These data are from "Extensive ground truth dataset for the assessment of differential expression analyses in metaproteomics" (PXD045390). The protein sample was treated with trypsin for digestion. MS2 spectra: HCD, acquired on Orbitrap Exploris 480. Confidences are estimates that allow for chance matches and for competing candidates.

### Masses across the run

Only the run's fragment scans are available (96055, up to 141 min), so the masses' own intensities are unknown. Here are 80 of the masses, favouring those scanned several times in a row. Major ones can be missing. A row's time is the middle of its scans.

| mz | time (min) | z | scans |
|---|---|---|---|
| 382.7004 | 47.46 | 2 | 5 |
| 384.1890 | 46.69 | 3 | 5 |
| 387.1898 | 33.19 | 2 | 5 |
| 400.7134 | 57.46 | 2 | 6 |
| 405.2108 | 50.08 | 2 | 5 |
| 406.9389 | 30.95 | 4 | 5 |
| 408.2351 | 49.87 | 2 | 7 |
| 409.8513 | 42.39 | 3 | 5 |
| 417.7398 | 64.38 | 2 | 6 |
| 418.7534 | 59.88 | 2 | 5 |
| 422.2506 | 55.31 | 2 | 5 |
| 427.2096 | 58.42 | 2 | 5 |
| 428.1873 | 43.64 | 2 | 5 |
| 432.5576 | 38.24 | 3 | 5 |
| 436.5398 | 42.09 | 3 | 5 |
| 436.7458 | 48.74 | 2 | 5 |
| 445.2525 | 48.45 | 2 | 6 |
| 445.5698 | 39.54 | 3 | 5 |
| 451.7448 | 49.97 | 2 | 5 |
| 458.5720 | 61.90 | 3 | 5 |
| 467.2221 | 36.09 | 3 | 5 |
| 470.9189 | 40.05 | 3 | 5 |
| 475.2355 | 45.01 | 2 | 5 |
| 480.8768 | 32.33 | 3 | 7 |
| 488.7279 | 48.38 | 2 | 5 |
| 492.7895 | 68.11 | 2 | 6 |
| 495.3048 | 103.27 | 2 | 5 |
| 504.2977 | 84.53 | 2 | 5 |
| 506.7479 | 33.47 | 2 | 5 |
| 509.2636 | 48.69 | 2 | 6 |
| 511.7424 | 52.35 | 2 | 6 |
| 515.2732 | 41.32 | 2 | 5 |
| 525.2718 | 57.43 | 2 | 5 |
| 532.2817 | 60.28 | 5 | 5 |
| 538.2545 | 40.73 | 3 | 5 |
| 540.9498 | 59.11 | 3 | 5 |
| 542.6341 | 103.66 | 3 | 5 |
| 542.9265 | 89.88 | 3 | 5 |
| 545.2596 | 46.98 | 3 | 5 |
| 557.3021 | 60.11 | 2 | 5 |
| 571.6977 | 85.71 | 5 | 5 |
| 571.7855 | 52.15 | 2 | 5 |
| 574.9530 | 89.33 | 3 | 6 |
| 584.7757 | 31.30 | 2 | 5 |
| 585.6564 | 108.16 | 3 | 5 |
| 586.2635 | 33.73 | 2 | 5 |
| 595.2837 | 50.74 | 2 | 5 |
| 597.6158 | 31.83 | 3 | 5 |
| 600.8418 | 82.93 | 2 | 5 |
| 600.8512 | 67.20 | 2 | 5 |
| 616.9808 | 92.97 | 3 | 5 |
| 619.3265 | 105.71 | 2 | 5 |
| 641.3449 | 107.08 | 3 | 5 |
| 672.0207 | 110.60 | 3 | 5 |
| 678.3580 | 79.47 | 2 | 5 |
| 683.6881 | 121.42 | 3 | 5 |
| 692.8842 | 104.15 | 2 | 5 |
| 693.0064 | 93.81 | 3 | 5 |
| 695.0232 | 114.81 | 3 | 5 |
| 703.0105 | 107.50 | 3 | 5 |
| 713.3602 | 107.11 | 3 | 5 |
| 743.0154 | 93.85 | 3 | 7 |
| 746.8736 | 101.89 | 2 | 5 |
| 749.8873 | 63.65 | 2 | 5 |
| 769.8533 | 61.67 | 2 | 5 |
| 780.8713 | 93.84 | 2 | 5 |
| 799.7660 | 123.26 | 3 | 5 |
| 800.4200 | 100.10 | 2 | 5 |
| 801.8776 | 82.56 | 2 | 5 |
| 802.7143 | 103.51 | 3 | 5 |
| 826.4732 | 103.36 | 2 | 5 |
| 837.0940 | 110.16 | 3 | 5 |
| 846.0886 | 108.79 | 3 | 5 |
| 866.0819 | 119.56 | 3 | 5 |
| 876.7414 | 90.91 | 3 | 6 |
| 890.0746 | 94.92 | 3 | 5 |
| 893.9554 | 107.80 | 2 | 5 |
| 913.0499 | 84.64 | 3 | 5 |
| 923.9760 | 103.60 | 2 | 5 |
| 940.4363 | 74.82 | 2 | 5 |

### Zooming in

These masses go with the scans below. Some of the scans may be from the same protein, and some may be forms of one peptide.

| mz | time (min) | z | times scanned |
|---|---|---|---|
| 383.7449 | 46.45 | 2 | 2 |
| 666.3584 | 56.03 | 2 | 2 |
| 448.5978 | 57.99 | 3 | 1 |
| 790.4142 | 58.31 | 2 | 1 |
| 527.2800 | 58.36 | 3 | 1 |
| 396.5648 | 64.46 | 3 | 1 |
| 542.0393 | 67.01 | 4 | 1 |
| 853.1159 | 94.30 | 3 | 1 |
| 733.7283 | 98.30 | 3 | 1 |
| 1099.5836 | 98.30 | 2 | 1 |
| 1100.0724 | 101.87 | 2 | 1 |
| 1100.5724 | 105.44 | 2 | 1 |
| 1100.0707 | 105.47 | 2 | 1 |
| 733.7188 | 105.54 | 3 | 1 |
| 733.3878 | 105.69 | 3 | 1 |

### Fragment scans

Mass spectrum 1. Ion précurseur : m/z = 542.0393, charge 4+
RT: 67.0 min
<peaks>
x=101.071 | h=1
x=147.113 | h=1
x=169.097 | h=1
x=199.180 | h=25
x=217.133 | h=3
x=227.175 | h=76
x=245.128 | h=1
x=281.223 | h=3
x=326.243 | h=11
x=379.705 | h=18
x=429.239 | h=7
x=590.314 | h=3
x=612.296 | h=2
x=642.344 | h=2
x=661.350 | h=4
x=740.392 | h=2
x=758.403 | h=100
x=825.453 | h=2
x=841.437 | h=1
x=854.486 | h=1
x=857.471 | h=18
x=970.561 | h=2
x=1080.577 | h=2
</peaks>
Peptide: DKDVALAQPFPSAPQAEKPR (low)
Source protein: Peptidase (RL2052, Q1MHL9, Rhizobium johnstonii), if the peptide is right
Ion assignments: {"y7": 825.453, "y10": 1080.577, "b6": 642.344, "b8": 841.437, "Q immonium": 101.071}
Looks chimeric with: LLVPAGTEGVK (2+, m/z 542.32): y1 147.113, b2 227.175, b3 326.243, y6 590.314, y7 661.350, y8 758.403, y9 857.471, y10 970.561

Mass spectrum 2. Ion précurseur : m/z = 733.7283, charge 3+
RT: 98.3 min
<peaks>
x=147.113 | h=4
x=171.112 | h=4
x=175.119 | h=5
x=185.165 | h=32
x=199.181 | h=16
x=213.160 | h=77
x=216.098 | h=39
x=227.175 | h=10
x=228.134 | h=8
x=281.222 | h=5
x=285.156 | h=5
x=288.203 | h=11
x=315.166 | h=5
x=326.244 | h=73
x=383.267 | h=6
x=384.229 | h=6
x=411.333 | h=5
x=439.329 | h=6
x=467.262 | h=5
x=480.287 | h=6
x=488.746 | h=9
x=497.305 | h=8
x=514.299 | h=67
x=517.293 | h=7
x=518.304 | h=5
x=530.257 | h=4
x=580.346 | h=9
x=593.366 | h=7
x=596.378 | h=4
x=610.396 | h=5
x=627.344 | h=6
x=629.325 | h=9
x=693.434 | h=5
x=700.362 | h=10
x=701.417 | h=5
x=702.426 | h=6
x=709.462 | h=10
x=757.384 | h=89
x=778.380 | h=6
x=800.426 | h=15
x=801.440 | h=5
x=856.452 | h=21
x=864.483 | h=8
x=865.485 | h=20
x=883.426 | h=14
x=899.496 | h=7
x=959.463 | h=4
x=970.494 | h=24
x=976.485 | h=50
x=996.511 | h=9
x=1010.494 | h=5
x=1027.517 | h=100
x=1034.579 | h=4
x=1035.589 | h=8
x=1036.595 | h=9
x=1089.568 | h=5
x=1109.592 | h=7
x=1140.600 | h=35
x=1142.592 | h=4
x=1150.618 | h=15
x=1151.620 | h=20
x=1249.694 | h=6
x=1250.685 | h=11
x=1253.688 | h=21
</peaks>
Peptide: TASAAQPGQAILIPTFNGGNAAK isolated at M+1 (high)
Source protein: Peptidase (RL2052, Q1MHL9, Rhizobium johnstonii)
Ion assignments: {"y1": 147.113, "y8": 778.380, "y10": 976.485, "y10^2+": 488.746, "y11": 1089.568, "b6": 530.257, "b10": 883.426, "b11": 996.511, "b12": 1109.592, "y10-17": 959.463}

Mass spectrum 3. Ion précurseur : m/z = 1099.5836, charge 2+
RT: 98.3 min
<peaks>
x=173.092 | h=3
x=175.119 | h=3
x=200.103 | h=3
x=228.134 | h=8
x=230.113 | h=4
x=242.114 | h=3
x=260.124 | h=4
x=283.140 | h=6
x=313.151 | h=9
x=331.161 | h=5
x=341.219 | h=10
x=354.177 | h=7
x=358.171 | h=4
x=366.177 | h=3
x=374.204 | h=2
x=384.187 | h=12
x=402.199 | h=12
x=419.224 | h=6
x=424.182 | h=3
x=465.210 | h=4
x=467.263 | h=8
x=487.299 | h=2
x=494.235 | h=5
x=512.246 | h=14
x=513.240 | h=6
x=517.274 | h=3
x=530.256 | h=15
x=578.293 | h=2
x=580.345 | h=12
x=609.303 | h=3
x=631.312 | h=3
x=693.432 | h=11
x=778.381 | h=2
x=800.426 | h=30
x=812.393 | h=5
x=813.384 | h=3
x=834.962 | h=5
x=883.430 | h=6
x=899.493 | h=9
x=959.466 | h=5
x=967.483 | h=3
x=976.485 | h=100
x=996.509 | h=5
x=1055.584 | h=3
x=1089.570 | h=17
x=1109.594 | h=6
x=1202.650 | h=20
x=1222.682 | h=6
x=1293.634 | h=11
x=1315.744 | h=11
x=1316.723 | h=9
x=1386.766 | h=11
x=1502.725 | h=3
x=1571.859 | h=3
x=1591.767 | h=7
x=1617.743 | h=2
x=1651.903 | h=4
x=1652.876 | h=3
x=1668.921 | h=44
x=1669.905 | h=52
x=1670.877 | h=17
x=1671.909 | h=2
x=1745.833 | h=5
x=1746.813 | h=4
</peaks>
Peptide: TASAAQPGQAILIPTFNGGNAAK (very high)
Source protein: Peptidase (RL2052, Q1MHL9, Rhizobium johnstonii)
Ion assignments: {"y6": 517.274, "y7": 631.312, "y8": 778.381, "y10": 976.485, "y11": 1089.570, "y12": 1202.650, "y13": 1315.744, "y14": 1386.766, "y16": 1571.859, "y17": 1668.921, "y17^2+": 834.962, "b2": 173.092, "b3": 260.124, "b4": 331.161, "b5": 402.199, "b6": 530.256, "b9": 812.393, "b10": 883.430, "b11": 996.509, "b12": 1109.594, "b13": 1222.682, "y10-17": 959.466, "y17-17": 1651.903, "b3-18": 242.114, "b4-18": 313.151, "b5-18": 384.187, "b6-18": 512.246, "b7-18": 609.303, "a5": 374.204, "int. AQ": 200.103, "int. ASA": 230.113, "int. QPG": 283.140, "int. AQPG": 354.177, "int. SAAQ": 358.171, "int. PGQAI": 467.263, "int. PGQAIL": 580.345}
Looks chimeric with: VQLIGADGENM[Oxidation]GVVPTDQALR (2+, m/z 1100.06): y1 175.119, b2 228.134, b3 341.219, y4 487.299, y7 800.426, y8 899.493, y10 1055.584, y14 1502.725

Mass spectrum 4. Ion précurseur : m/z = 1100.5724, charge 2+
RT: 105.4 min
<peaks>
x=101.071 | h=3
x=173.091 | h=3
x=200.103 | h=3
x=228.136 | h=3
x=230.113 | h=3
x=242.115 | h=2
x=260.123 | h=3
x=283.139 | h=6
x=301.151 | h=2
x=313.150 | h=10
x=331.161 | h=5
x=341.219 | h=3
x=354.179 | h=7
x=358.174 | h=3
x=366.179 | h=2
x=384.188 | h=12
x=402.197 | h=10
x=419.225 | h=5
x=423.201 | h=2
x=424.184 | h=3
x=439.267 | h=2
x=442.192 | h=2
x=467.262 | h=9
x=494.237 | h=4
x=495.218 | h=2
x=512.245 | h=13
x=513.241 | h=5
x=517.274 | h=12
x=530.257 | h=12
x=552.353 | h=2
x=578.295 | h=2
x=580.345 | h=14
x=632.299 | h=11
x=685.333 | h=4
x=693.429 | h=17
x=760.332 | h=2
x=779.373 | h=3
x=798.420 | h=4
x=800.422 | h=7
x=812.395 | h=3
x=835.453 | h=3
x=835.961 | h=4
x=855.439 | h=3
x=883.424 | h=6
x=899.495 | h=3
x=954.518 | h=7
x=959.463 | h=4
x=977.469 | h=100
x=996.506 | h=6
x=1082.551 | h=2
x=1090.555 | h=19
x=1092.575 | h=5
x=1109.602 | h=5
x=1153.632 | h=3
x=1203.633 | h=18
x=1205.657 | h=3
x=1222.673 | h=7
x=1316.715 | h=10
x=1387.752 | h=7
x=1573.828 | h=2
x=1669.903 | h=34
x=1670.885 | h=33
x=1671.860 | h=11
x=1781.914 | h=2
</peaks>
Peptide: TASAAQPGQAILIPTFN[Deamidated]GGNAAK isolated at M+1 (high)
Source protein: Peptidase (RL2052, Q1MHL9, Rhizobium johnstonii)
Ion assignments: {"y6": 517.274, "y7": 632.299, "y8": 779.373, "y10": 977.469, "y11": 1090.555, "y12": 1203.633, "y13": 1316.715, "y14": 1387.752, "y17": 1669.903, "y17^2+": 835.453, "y18^2+": 899.495, "b2": 173.091, "b3": 260.123, "b4": 331.161, "b5": 402.197, "b6": 530.257, "b9": 812.395, "b10": 883.424, "b11": 996.506, "b12": 1109.602, "b13": 1222.673, "y10-18": 959.463, "b3-18": 242.115, "b4-18": 313.150, "b5-18": 384.188, "b6-18": 512.245, "b12-17": 1092.575, "b13-17": 1205.657, "int. AQ": 200.103, "int. ASA": 230.113, "int. QPG": 283.139, "int. ASAA": 301.151, "int. AQPG": 354.179, "int. SAAQ": 358.174, "int. PGQAI": 467.262, "int. PGQAIL": 580.345, "Q immonium": 101.071, "y17^2+ 13C": 835.961}

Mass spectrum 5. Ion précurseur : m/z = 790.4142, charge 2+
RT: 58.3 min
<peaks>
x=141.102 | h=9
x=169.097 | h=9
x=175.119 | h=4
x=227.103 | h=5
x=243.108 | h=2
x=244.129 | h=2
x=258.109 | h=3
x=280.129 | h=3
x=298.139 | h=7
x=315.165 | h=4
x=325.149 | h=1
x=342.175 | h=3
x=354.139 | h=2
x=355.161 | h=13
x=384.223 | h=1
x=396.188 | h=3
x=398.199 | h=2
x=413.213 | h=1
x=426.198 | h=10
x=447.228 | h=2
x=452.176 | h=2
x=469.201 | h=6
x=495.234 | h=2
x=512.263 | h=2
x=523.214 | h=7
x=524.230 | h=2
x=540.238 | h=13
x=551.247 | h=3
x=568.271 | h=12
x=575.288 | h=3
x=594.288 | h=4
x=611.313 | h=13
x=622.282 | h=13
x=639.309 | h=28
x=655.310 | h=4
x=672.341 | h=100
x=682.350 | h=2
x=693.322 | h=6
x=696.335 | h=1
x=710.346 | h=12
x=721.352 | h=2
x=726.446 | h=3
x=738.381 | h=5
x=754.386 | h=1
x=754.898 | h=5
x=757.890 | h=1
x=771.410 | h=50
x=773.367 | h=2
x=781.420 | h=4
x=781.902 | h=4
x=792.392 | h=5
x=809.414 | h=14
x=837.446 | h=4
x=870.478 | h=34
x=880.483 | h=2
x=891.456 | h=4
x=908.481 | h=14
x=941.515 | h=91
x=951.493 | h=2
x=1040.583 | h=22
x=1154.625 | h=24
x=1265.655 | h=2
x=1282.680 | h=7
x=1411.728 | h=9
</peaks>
Peptide: APEQNVAVVPGANSAR (very high)
Source protein: Peptidase (RL2052, Q1MHL9, Rhizobium johnstonii)
Ion assignments: {"y1": 175.119, "y4": 447.228, "y6": 575.288, "y7": 672.341, "y8": 771.410, "y9": 870.478, "y10": 941.515, "y11": 1040.583, "y12": 1154.625, "y13": 1282.680, "y14": 1411.728, "y15^2+": 754.898, "b2": 169.097, "b3": 298.139, "b4": 426.198, "b5": 540.238, "b6": 639.309, "b7": 710.346, "b8": 809.414, "b9": 908.481, "y7-17": 655.310, "y8-17": 754.386, "y13-17": 1265.655, "b3-18": 280.129, "b5-17": 523.214, "b6-17": 622.282, "b7-17": 693.322, "b8-17": 792.392, "b9-17": 891.456, "a2": 141.102, "a4": 398.199, "a6": 611.313, "a7": 682.350, "a8": 781.420, "a9": 880.483, "parent-17^2+": 781.902, "int. PE": 227.103, "int. QN": 243.108, "int. EQ": 258.109, "int. QNV": 342.175, "int. PEQ": 355.161, "int. NVAV": 384.223, "int. QNVA": 413.213, "int. PEQN": 469.201, "int. PEQNV": 568.271}

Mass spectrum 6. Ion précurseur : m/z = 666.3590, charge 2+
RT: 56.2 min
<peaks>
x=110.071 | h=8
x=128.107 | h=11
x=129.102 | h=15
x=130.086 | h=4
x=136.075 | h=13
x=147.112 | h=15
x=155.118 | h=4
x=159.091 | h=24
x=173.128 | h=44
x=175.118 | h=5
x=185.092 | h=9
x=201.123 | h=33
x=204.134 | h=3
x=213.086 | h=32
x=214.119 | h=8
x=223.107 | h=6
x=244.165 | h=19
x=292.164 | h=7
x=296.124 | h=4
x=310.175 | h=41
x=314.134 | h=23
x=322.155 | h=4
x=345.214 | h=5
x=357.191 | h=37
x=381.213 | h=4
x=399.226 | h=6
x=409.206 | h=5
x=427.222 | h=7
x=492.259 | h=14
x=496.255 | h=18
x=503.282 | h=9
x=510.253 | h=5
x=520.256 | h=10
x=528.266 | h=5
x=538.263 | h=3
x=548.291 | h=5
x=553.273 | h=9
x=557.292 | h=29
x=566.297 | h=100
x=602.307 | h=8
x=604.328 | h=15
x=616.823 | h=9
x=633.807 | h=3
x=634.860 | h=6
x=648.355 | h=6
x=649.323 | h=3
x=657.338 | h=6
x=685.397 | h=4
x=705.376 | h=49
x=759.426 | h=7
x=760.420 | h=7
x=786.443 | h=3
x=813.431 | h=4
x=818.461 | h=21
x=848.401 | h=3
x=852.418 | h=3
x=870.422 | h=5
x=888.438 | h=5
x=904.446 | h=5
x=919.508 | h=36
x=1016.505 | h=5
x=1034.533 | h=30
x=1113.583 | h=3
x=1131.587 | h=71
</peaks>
Peptide: VTPDTLTTGTTPK (very high)
Source protein: Peptidase (RL2052, Q1MHL9, Rhizobium johnstonii)
Ion assignments: {"y1": 147.112, "y2": 244.165, "y3": 345.214, "y5": 503.282, "y6": 604.328, "y7": 705.376, "y8": 818.461, "y9": 919.508, "y10": 1034.533, "y11": 1131.587, "y11^2+": 566.297, "y12^2+": 616.823, "b2": 201.123, "y1-18": 129.102, "y1-17": 130.086, "y11-18": 1113.583, "y11-18^2+": 557.292, "a2": 173.128, "int. PD-28": 185.092, "int. PD": 213.086, "int. TPD-18": 296.124, "int. TPD": 314.134, "int. PDTLT": 528.266}

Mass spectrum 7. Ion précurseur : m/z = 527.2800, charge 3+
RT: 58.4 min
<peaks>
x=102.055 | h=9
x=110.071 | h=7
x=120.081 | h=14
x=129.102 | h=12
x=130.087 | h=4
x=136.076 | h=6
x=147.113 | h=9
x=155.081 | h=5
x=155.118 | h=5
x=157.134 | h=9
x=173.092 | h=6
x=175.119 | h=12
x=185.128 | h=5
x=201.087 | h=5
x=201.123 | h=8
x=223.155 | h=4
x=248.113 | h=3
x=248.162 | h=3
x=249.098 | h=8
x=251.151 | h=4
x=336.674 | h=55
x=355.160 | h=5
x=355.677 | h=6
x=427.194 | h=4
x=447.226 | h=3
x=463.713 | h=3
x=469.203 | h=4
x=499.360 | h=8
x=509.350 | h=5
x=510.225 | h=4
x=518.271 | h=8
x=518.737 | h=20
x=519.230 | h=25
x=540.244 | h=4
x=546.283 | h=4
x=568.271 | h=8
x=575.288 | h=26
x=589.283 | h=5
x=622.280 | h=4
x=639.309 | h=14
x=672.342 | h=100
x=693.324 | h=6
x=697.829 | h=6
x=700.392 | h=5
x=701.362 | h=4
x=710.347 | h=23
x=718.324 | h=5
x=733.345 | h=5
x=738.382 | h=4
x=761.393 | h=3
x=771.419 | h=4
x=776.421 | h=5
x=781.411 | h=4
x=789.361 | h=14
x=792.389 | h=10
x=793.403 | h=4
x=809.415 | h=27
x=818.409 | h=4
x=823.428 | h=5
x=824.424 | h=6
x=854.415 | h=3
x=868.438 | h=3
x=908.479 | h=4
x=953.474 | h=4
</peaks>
Same neutral mass as scan 5, at another charge and at about the same time. Shared peaks include that scan's b6, b7, b8, b9, y1, y4, y6 and y7.
Peptide: APEQNVAVVPGANSAR (very high)
Source protein: Peptidase (RL2052, Q1MHL9, Rhizobium johnstonii)
Ion assignments: {"y1": 175.119, "y4": 447.226, "y5": 518.271, "y6": 575.288, "y7": 672.342, "y7^2+": 336.674, "b5": 540.244, "b6": 639.309, "b7": 710.347, "b8": 809.415, "b9": 908.479, "b6-17": 622.280, "b7-17": 693.324, "b8-17": 792.389, "int. PG": 155.081, "int. PEQ": 355.160, "int. PGANS": 427.194, "int. PEQN": 469.203, "int. PEQNV": 568.271, "E immonium": 102.055}

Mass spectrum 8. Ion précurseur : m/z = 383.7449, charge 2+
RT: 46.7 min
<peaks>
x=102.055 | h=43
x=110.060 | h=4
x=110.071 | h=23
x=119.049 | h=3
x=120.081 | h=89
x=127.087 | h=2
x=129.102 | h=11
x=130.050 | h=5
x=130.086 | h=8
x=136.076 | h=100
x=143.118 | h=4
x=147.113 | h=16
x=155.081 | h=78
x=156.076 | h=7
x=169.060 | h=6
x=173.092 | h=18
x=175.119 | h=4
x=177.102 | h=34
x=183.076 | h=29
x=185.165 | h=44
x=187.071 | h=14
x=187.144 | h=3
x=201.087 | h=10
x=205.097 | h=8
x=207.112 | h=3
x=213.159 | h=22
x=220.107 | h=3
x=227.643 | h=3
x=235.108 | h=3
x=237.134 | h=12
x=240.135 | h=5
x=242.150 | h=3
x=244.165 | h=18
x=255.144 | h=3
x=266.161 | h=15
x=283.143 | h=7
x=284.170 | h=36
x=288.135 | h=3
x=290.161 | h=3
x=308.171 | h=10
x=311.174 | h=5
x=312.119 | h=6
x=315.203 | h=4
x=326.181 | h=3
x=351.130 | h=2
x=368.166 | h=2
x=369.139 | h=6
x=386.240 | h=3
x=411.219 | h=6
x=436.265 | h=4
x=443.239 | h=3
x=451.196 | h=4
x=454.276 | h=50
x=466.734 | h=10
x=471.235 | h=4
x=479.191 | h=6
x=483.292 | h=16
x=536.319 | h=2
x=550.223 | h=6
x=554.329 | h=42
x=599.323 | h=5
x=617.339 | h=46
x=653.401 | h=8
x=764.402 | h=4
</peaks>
Peptide: LVAPAAPK (very high)
Source protein: Peptidase (RL2052, Q1MHL9, Rhizobium johnstonii)
Ion assignments: {"y1": 147.113, "y2": 244.165, "y3": 315.203, "y4": 386.240, "y5": 483.292, "y5^2+": 242.150, "y6": 554.329, "y7": 653.401, "b2": 213.159, "y1-18": 129.102, "y1-17": 130.086, "a2": 185.165}

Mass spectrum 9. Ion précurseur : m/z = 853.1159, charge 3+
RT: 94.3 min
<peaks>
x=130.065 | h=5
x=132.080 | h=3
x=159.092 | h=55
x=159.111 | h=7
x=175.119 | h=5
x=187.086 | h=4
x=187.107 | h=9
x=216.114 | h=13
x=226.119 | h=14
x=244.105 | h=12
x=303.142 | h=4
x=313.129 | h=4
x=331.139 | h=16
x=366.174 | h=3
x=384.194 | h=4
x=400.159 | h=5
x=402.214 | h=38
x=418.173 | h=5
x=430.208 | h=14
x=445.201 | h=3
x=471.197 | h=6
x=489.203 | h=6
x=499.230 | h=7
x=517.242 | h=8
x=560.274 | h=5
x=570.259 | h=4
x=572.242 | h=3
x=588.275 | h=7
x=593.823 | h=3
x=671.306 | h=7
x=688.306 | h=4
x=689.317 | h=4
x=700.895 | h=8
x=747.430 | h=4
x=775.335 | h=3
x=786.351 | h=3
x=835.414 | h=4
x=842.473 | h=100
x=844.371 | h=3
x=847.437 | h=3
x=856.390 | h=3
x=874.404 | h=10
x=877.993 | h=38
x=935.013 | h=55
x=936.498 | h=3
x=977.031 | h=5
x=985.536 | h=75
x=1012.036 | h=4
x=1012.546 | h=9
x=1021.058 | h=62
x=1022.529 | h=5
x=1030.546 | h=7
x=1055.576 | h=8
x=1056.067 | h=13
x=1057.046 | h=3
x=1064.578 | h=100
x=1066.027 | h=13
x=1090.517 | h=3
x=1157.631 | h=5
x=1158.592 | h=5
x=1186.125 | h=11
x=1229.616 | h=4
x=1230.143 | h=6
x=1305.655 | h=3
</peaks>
Peptide: VSGWSATNAPSVTLRPGESIATLSR (very high)
Source protein: Peptidase (RL2052, Q1MHL9, Rhizobium johnstonii)
Ion assignments: {"y1": 175.119, "y7": 747.430, "y10": 1030.546, "y11^2+": 593.823, "y13^2+": 700.895, "y16^2+": 842.473, "y17^2+": 877.993, "y18^2+": 935.013, "y19^2+": 985.536, "y20^2+": 1021.058, "y21^2+": 1064.578, "y22^2+": 1157.631, "y23^2+": 1186.125, "y24^2+": 1229.616, "b2": 187.107, "b4": 430.208, "b5": 517.242, "b6": 588.275, "b7": 689.317, "b9": 874.404, "y10-18": 1012.546, "y19-17^2+": 977.031, "y20-18^2+": 1012.036, "y21-18^2+": 1055.576, "y21-17^2+": 1056.067, "b3-18": 226.119, "b5-18": 499.230, "b6-18": 570.259, "b7-18": 671.306, "b8-17": 786.351, "b9-18": 856.390, "a2": 159.111, "a4": 402.214, "parent-17^3+": 847.437, "int. SGW-18": 313.129, "int. SGW": 331.139, "int. SGWS": 418.173, "W immonium": 159.092}

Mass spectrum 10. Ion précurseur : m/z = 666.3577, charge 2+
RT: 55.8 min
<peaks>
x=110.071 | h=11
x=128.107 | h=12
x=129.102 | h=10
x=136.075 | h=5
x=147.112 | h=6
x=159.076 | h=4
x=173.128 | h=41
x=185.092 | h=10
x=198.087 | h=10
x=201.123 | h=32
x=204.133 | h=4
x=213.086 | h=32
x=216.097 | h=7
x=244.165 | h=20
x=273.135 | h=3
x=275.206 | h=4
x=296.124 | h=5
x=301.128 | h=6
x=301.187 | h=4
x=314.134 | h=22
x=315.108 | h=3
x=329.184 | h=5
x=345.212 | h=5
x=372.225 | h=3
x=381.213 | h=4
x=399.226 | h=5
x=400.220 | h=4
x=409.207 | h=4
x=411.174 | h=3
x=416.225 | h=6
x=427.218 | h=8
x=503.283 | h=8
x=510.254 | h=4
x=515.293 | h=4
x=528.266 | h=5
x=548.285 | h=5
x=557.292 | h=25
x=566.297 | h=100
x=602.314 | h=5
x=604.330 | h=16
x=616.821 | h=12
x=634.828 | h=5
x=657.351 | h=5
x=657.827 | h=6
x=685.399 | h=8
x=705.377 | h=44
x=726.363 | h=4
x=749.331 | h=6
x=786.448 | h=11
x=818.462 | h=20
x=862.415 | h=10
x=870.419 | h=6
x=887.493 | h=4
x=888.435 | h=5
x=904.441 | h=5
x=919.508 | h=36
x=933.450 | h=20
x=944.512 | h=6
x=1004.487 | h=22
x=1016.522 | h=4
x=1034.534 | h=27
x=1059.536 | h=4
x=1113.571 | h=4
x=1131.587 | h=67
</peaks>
The same precursor as scan 6 and at about the same time. Recurring here: that scan's y6, y7, y8, y9, y10, y11, y11^2+ and y12^2+.
Peptide: VTPDTLTTGTTPK (very high)
Source protein: Peptidase (RL2052, Q1MHL9, Rhizobium johnstonii)
Ion assignments: {"y1": 147.112, "y2": 244.165, "y3": 345.212, "y5": 503.283, "y6": 604.330, "y7": 705.377, "y8": 818.462, "y9": 919.508, "y10": 1034.534, "y11": 1131.587, "y11^2+": 566.297, "y12^2+": 616.821, "b2": 201.123, "y1-18": 129.102, "y10-18": 1016.522, "y11-18": 1113.571, "y11-18^2+": 557.292, "a2": 173.128, "parent-18^2+": 657.351, "int. PD-28": 185.092, "int. PD": 213.086, "int. TPD-18": 296.124, "int. TPD": 314.134, "int. PDTL": 427.218, "int. PDTLT": 528.266}
Looks chimeric with: TGDDGTTGLVSGPR (2+, m/z 666.82): b2 159.076, y4 416.225, y5 515.293, y7 685.399, y8 786.448, y9 887.493, y10 944.512, y11 1059.536

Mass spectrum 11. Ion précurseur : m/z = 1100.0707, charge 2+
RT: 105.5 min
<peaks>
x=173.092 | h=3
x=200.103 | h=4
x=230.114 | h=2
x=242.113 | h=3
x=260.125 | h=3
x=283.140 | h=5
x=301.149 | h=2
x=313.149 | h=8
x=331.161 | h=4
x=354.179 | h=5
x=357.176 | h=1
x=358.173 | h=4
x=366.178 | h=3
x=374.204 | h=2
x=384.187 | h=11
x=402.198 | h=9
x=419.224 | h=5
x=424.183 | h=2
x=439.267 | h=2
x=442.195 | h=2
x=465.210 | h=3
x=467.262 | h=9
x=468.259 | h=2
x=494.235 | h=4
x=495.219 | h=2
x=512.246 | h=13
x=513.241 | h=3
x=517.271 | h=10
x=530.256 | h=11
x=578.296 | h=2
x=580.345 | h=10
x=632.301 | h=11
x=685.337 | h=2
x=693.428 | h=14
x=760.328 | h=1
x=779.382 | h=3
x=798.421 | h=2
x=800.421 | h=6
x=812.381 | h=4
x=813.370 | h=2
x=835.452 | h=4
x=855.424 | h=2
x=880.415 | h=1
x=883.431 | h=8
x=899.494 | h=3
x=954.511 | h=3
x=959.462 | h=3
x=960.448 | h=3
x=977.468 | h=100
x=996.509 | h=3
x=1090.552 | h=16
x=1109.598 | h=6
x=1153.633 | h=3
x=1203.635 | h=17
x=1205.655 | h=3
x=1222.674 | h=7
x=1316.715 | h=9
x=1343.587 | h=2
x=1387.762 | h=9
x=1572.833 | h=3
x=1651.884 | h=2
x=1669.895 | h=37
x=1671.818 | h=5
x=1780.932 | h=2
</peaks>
Against scan 3, the neutral mass is about 0.97 Da heavier. The peaks in common include that scan's b5, b6, b9, b10, b11, b12, b13 and y6. Moved by the same mass: scan 3's y7 to 632.301, y10 to 977.468, y11 to 1090.552, y12 to 1203.635, y13 to 1316.715.
Peptide: TASAAQPGQAILIPTFN[Deamidated]GGNAAK (very high)
Source protein: Peptidase (RL2052, Q1MHL9, Rhizobium johnstonii)
Ion assignments: {"y6": 517.271, "y7": 632.301, "y9": 880.415, "y10": 977.468, "y11": 1090.552, "y12": 1203.635, "y13": 1316.715, "y14": 1387.762, "y16": 1572.833, "y17": 1669.895, "y17^2+": 835.452, "b2": 173.092, "b3": 260.125, "b4": 331.161, "b5": 402.198, "b6": 530.256, "b9": 812.381, "b10": 883.431, "b11": 996.509, "b12": 1109.598, "b13": 1222.674, "y10-18": 959.462, "y10-17": 960.448, "y17-18": 1651.884, "y18-17": 1780.932, "b3-18": 242.113, "b4-18": 313.149, "b5-18": 384.187, "b6-18": 512.246, "b13-17": 1205.655, "a5": 374.204, "int. AQ": 200.103, "int. ASA": 230.114, "int. QPG": 283.140, "int. ASAA": 301.149, "int. AQPG": 354.179, "int. SAAQ": 358.173, "int. PGQAI": 467.262, "int. PGQAIL": 580.345}

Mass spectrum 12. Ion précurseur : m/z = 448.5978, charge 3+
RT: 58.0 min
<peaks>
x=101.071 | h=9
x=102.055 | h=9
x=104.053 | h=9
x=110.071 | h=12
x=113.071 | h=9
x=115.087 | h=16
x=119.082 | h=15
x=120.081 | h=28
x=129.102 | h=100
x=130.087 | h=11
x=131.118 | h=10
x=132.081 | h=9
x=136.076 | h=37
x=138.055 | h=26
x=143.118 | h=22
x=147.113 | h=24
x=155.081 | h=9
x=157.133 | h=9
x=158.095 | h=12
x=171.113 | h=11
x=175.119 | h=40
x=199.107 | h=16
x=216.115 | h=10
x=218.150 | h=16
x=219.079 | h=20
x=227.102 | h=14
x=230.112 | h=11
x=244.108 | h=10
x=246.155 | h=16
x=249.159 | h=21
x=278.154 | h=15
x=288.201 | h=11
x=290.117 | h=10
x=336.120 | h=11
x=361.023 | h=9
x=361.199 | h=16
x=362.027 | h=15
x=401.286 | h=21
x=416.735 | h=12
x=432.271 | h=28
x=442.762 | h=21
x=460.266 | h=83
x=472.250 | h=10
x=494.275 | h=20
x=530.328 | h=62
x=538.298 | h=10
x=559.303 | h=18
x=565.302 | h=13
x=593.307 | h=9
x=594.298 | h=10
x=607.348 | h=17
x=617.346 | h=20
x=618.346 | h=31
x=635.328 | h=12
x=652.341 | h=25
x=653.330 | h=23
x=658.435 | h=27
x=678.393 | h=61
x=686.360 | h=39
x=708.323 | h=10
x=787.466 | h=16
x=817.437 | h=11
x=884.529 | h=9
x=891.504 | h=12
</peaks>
Peptide: RFGVPEKEILR (very high)
Source protein: Peptidase (RL2052, Q1MHL9, Rhizobium johnstonii)
Ion assignments: {"y1": 175.119, "y2": 288.201, "y3": 401.286, "y4": 530.328, "y6": 787.466, "y7^2+": 442.762, "b3": 361.199, "b4": 460.266, "b6": 686.360, "b8^2+": 472.250, "y1-17": 158.095, "a4": 432.271, "E immonium": 102.055, "F immonium": 120.081}

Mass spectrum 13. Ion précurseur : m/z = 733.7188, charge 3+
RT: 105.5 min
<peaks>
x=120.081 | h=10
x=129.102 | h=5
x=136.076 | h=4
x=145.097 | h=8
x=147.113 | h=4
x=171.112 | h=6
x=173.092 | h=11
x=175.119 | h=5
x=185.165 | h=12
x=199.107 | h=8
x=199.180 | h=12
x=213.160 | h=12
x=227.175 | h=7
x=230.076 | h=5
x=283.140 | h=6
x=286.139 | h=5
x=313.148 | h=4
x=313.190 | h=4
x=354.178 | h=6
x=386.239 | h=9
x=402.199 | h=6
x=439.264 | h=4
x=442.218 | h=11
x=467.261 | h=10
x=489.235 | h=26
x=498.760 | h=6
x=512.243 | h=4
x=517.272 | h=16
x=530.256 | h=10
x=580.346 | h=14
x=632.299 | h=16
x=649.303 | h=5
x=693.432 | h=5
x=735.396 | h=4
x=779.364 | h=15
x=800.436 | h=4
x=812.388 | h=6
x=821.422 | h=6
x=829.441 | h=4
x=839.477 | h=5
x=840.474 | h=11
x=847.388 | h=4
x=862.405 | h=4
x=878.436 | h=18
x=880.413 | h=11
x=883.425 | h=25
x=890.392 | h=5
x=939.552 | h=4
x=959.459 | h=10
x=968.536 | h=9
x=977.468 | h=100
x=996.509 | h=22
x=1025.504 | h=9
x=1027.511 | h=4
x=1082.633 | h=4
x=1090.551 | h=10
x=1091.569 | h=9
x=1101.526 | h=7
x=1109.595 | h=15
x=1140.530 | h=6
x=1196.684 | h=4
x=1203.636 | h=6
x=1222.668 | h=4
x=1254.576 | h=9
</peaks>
The same neutral mass as scan 11, at another charge and at about the same time. Recurring here: that scan's b12, b13, y6, y7, y9, y10, y11 and y12.
Peptide: TASAAQPGQAILIPTFN[Deamidated]GGNAAK (very high)
Source protein: Peptidase (RL2052, Q1MHL9, Rhizobium johnstonii)
Ion assignments: {"y1": 147.113, "y3^2+": 145.097, "y6": 517.272, "y7": 632.299, "y8": 779.364, "y9": 880.413, "y10": 977.468, "y10^2+": 489.235, "y11": 1090.551, "y12": 1203.636, "b2": 173.092, "b5": 402.199, "b6": 530.256, "b9": 812.388, "b10": 883.425, "b11": 996.509, "b12": 1109.595, "b13": 1222.668, "y1-18": 129.102, "y9-18": 862.405, "y10-18": 959.459, "b4-18": 313.148, "b6-18": 512.243, "int. PT-28": 171.112, "int. PT": 199.107, "int. IL-28": 199.180, "int. IL": 227.175, "int. N[Deamidated]GG": 230.076, "int. QPG": 283.140, "int. AQPG": 354.178, "int. PGQAI": 467.261, "int. PGQAIL": 580.346, "F immonium": 120.081}

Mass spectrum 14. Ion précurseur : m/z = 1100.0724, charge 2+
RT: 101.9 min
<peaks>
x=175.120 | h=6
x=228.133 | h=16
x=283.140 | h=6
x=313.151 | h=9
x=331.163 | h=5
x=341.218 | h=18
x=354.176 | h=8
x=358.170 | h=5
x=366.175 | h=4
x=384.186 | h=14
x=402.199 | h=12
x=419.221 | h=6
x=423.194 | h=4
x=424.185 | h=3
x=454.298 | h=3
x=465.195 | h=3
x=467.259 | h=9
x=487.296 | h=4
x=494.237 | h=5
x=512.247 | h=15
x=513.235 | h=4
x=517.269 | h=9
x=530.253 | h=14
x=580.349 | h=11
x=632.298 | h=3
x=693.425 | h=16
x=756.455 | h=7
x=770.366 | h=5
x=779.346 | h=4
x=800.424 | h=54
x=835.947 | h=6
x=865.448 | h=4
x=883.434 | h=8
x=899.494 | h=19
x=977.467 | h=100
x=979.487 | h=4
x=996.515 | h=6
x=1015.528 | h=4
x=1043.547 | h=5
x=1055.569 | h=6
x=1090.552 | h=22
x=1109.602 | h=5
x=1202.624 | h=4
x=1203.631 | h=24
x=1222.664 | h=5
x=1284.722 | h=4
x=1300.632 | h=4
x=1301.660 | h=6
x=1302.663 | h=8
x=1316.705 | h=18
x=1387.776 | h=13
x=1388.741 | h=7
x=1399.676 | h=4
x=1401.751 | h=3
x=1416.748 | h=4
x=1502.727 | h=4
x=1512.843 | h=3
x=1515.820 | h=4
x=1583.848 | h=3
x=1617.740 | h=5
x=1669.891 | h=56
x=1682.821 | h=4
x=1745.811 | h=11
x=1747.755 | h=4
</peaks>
Same precursor as scan 11, but 4 min earlier. Shared peaks include scan 11's y6, y7, y10, y11, y12, y13, y14 and y17.
Peptide: TASAAQPGQAILIPTFN[Deamidated]GGNAAK (very high)
Source protein: Peptidase (RL2052, Q1MHL9, Rhizobium johnstonii)
Ion assignments: {"y6": 517.269, "y7": 632.298, "y10": 977.467, "y11": 1090.552, "y12": 1203.631, "y13": 1316.705, "y14": 1387.776, "y15": 1515.820, "y17": 1669.891, "y18^2+": 899.494, "b4": 331.163, "b5": 402.199, "b6": 530.253, "b10": 883.434, "b11": 996.515, "b12": 1109.602, "b13": 1222.664, "b4-18": 313.151, "b5-18": 384.186, "b6-18": 512.247, "b6-17": 513.235, "b11-17": 979.487, "int. QPG": 283.140, "int. AQPG": 354.176, "int. SAAQ": 358.170, "int. PGQAI": 467.259, "int. PGQAIL": 580.349}

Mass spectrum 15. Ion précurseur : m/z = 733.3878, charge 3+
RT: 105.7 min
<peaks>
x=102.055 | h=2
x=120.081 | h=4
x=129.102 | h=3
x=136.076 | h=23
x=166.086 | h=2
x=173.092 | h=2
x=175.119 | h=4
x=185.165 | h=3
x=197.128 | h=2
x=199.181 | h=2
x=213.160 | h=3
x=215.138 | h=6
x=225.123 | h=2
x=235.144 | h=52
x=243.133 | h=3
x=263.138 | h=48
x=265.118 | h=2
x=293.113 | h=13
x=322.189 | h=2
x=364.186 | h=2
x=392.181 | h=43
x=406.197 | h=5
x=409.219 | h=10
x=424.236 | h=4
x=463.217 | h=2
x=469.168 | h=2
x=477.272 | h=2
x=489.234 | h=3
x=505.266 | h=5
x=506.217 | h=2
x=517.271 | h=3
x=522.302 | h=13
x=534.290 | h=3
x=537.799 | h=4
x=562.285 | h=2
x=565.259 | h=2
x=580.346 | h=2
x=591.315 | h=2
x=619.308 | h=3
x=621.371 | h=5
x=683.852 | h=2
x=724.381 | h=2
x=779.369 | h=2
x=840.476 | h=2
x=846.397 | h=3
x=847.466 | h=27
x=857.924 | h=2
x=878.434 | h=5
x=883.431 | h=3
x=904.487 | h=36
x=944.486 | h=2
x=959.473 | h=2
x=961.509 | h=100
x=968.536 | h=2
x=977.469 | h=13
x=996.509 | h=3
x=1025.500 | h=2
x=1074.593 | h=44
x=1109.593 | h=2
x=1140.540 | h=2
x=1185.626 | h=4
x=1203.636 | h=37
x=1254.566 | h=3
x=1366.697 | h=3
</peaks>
Same neutral mass as scan 3, in a different charge state, but 7 min later. Recurring here: that scan's b2, b10, b11, b12 and y6.
Peptide: TASAAQPGQAILIPTFNGGNAAK (low)
Source protein: Peptidase (RL2052, Q1MHL9, Rhizobium johnstonii), if the peptide is right
Ion assignments: {"y6": 517.271, "b2": 173.092, "b10": 883.431, "b11": 996.509, "b12": 1109.593, "y1-18": 129.102, "y12-17": 1185.626, "y20-17^2+": 961.509, "int. PGQAIL": 580.346, "F immonium": 120.081}
Looks chimeric with: VYELGGPEVLSFR (2+, m/z 733.39): y1 175.119, b2 263.138, y2 322.189, b3 392.181, y3 409.219, b4 505.266, y4 522.302, b5 562.285, b6 619.308, y5 621.371, y7 847.466, y8 904.487, y10 1074.593, y11 1203.636, y12 1366.697

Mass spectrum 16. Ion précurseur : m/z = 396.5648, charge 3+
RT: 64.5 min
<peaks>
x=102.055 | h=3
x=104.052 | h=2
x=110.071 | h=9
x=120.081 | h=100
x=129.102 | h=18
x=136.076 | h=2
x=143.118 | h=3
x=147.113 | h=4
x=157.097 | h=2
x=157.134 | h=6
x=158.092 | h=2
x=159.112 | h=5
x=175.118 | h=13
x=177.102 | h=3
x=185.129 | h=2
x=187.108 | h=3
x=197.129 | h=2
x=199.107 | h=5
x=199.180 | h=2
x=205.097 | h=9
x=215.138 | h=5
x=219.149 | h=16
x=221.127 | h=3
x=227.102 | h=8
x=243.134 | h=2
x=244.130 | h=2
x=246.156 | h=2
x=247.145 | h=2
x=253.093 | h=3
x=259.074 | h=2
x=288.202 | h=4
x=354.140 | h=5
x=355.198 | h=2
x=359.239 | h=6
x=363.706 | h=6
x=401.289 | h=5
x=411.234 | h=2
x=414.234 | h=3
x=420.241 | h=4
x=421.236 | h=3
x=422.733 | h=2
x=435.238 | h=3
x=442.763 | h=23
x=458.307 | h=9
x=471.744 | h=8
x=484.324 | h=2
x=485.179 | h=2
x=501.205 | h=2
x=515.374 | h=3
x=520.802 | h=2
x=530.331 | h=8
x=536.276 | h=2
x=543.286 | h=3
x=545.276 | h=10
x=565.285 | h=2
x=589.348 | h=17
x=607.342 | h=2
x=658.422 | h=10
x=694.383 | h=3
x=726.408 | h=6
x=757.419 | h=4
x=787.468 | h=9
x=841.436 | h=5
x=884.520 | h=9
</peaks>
Relative to scan 12, the neutral mass is about 156.10 Da lighter. The peaks in common include scan 12's y1, y2, y3, y4, y6 and y7^2+. Shifted by that mass: scan 12's b3 to 205.097 (b2 here).
Peptide: FGVPEKEILR (very high)
Source protein: Peptidase (RL2052, Q1MHL9, Rhizobium johnstonii)
Ion assignments: {"y1": 175.118, "y2": 288.202, "y3": 401.289, "y4": 530.331, "y5": 658.422, "y6": 787.468, "y7": 884.520, "y7^2+": 442.763, "y9^2+": 520.802, "b2": 205.097, "y1-17": 158.092, "a2": 177.102, "int. GV-28": 129.102, "int. GV": 157.097, "int. VP": 197.129, "int. PE-28": 199.107, "int. EI-28": 215.138, "int. PE": 227.102, "int. EI": 243.134, "int. PEK": 355.198, "E immonium": 102.055, "F immonium": 120.081}
Looks chimeric with: VFTDHMVLAR (3+, m/z 396.88): y2 246.156, b2 247.145, y3 359.239, y4 458.307, y5 589.348, y6 726.408, y7 841.436

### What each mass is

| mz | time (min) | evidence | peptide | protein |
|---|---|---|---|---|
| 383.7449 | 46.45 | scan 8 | LVAPAAPK | Peptidase (Q1MHL9) |
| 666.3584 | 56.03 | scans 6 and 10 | VTPDTLTTGTTPK | Peptidase (Q1MHL9) |
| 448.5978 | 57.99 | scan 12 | RFGVPEKEILR | Peptidase (Q1MHL9) |
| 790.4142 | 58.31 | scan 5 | APEQNVAVVPGANSAR | Peptidase (Q1MHL9) |
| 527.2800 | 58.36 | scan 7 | APEQNVAVVPGANSAR | Peptidase (Q1MHL9) |
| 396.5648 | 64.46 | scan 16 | FGVPEKEILR | Peptidase (Q1MHL9) |
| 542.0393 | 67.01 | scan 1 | DKDVALAQPFPSAPQAEKPR (uncertain) | Peptidase (Q1MHL9), if the peptide is right |
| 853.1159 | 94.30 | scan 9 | VSGWSATNAPSVTLRPGESIATLSR | Peptidase (Q1MHL9) |
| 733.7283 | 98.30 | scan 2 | TASAAQPGQAILIPTFNGGNAAK isolated at M+1 | Peptidase (Q1MHL9) |
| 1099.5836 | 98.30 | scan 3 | TASAAQPGQAILIPTFNGGNAAK | Peptidase (Q1MHL9) |
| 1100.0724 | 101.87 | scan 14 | TASAAQPGQAILIPTFN[Deamidated]GGNAAK | Peptidase (Q1MHL9) |
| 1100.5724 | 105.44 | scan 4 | TASAAQPGQAILIPTFN[Deamidated]GGNAAK isolated at M+1 | Peptidase (Q1MHL9) |
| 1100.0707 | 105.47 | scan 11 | TASAAQPGQAILIPTFN[Deamidated]GGNAAK | Peptidase (Q1MHL9) |
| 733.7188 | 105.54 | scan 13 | TASAAQPGQAILIPTFN[Deamidated]GGNAAK | Peptidase (Q1MHL9) |
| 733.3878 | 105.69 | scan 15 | TASAAQPGQAILIPTFNGGNAAK (uncertain) | Peptidase (Q1MHL9), if the peptide is right |

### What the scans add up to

- Scans 2, 3, 4, 5, 6, 7, 8, 9, 10, 11, 12, 13, 14 and 16: 7 peptides of Peptidase (RL2052, Q1MHL9, Rhizobium johnstonii). These scans cover residues 165-221, 227-249 and 268-283 of its 542 residues. Scans 1 and 15 may belong here too.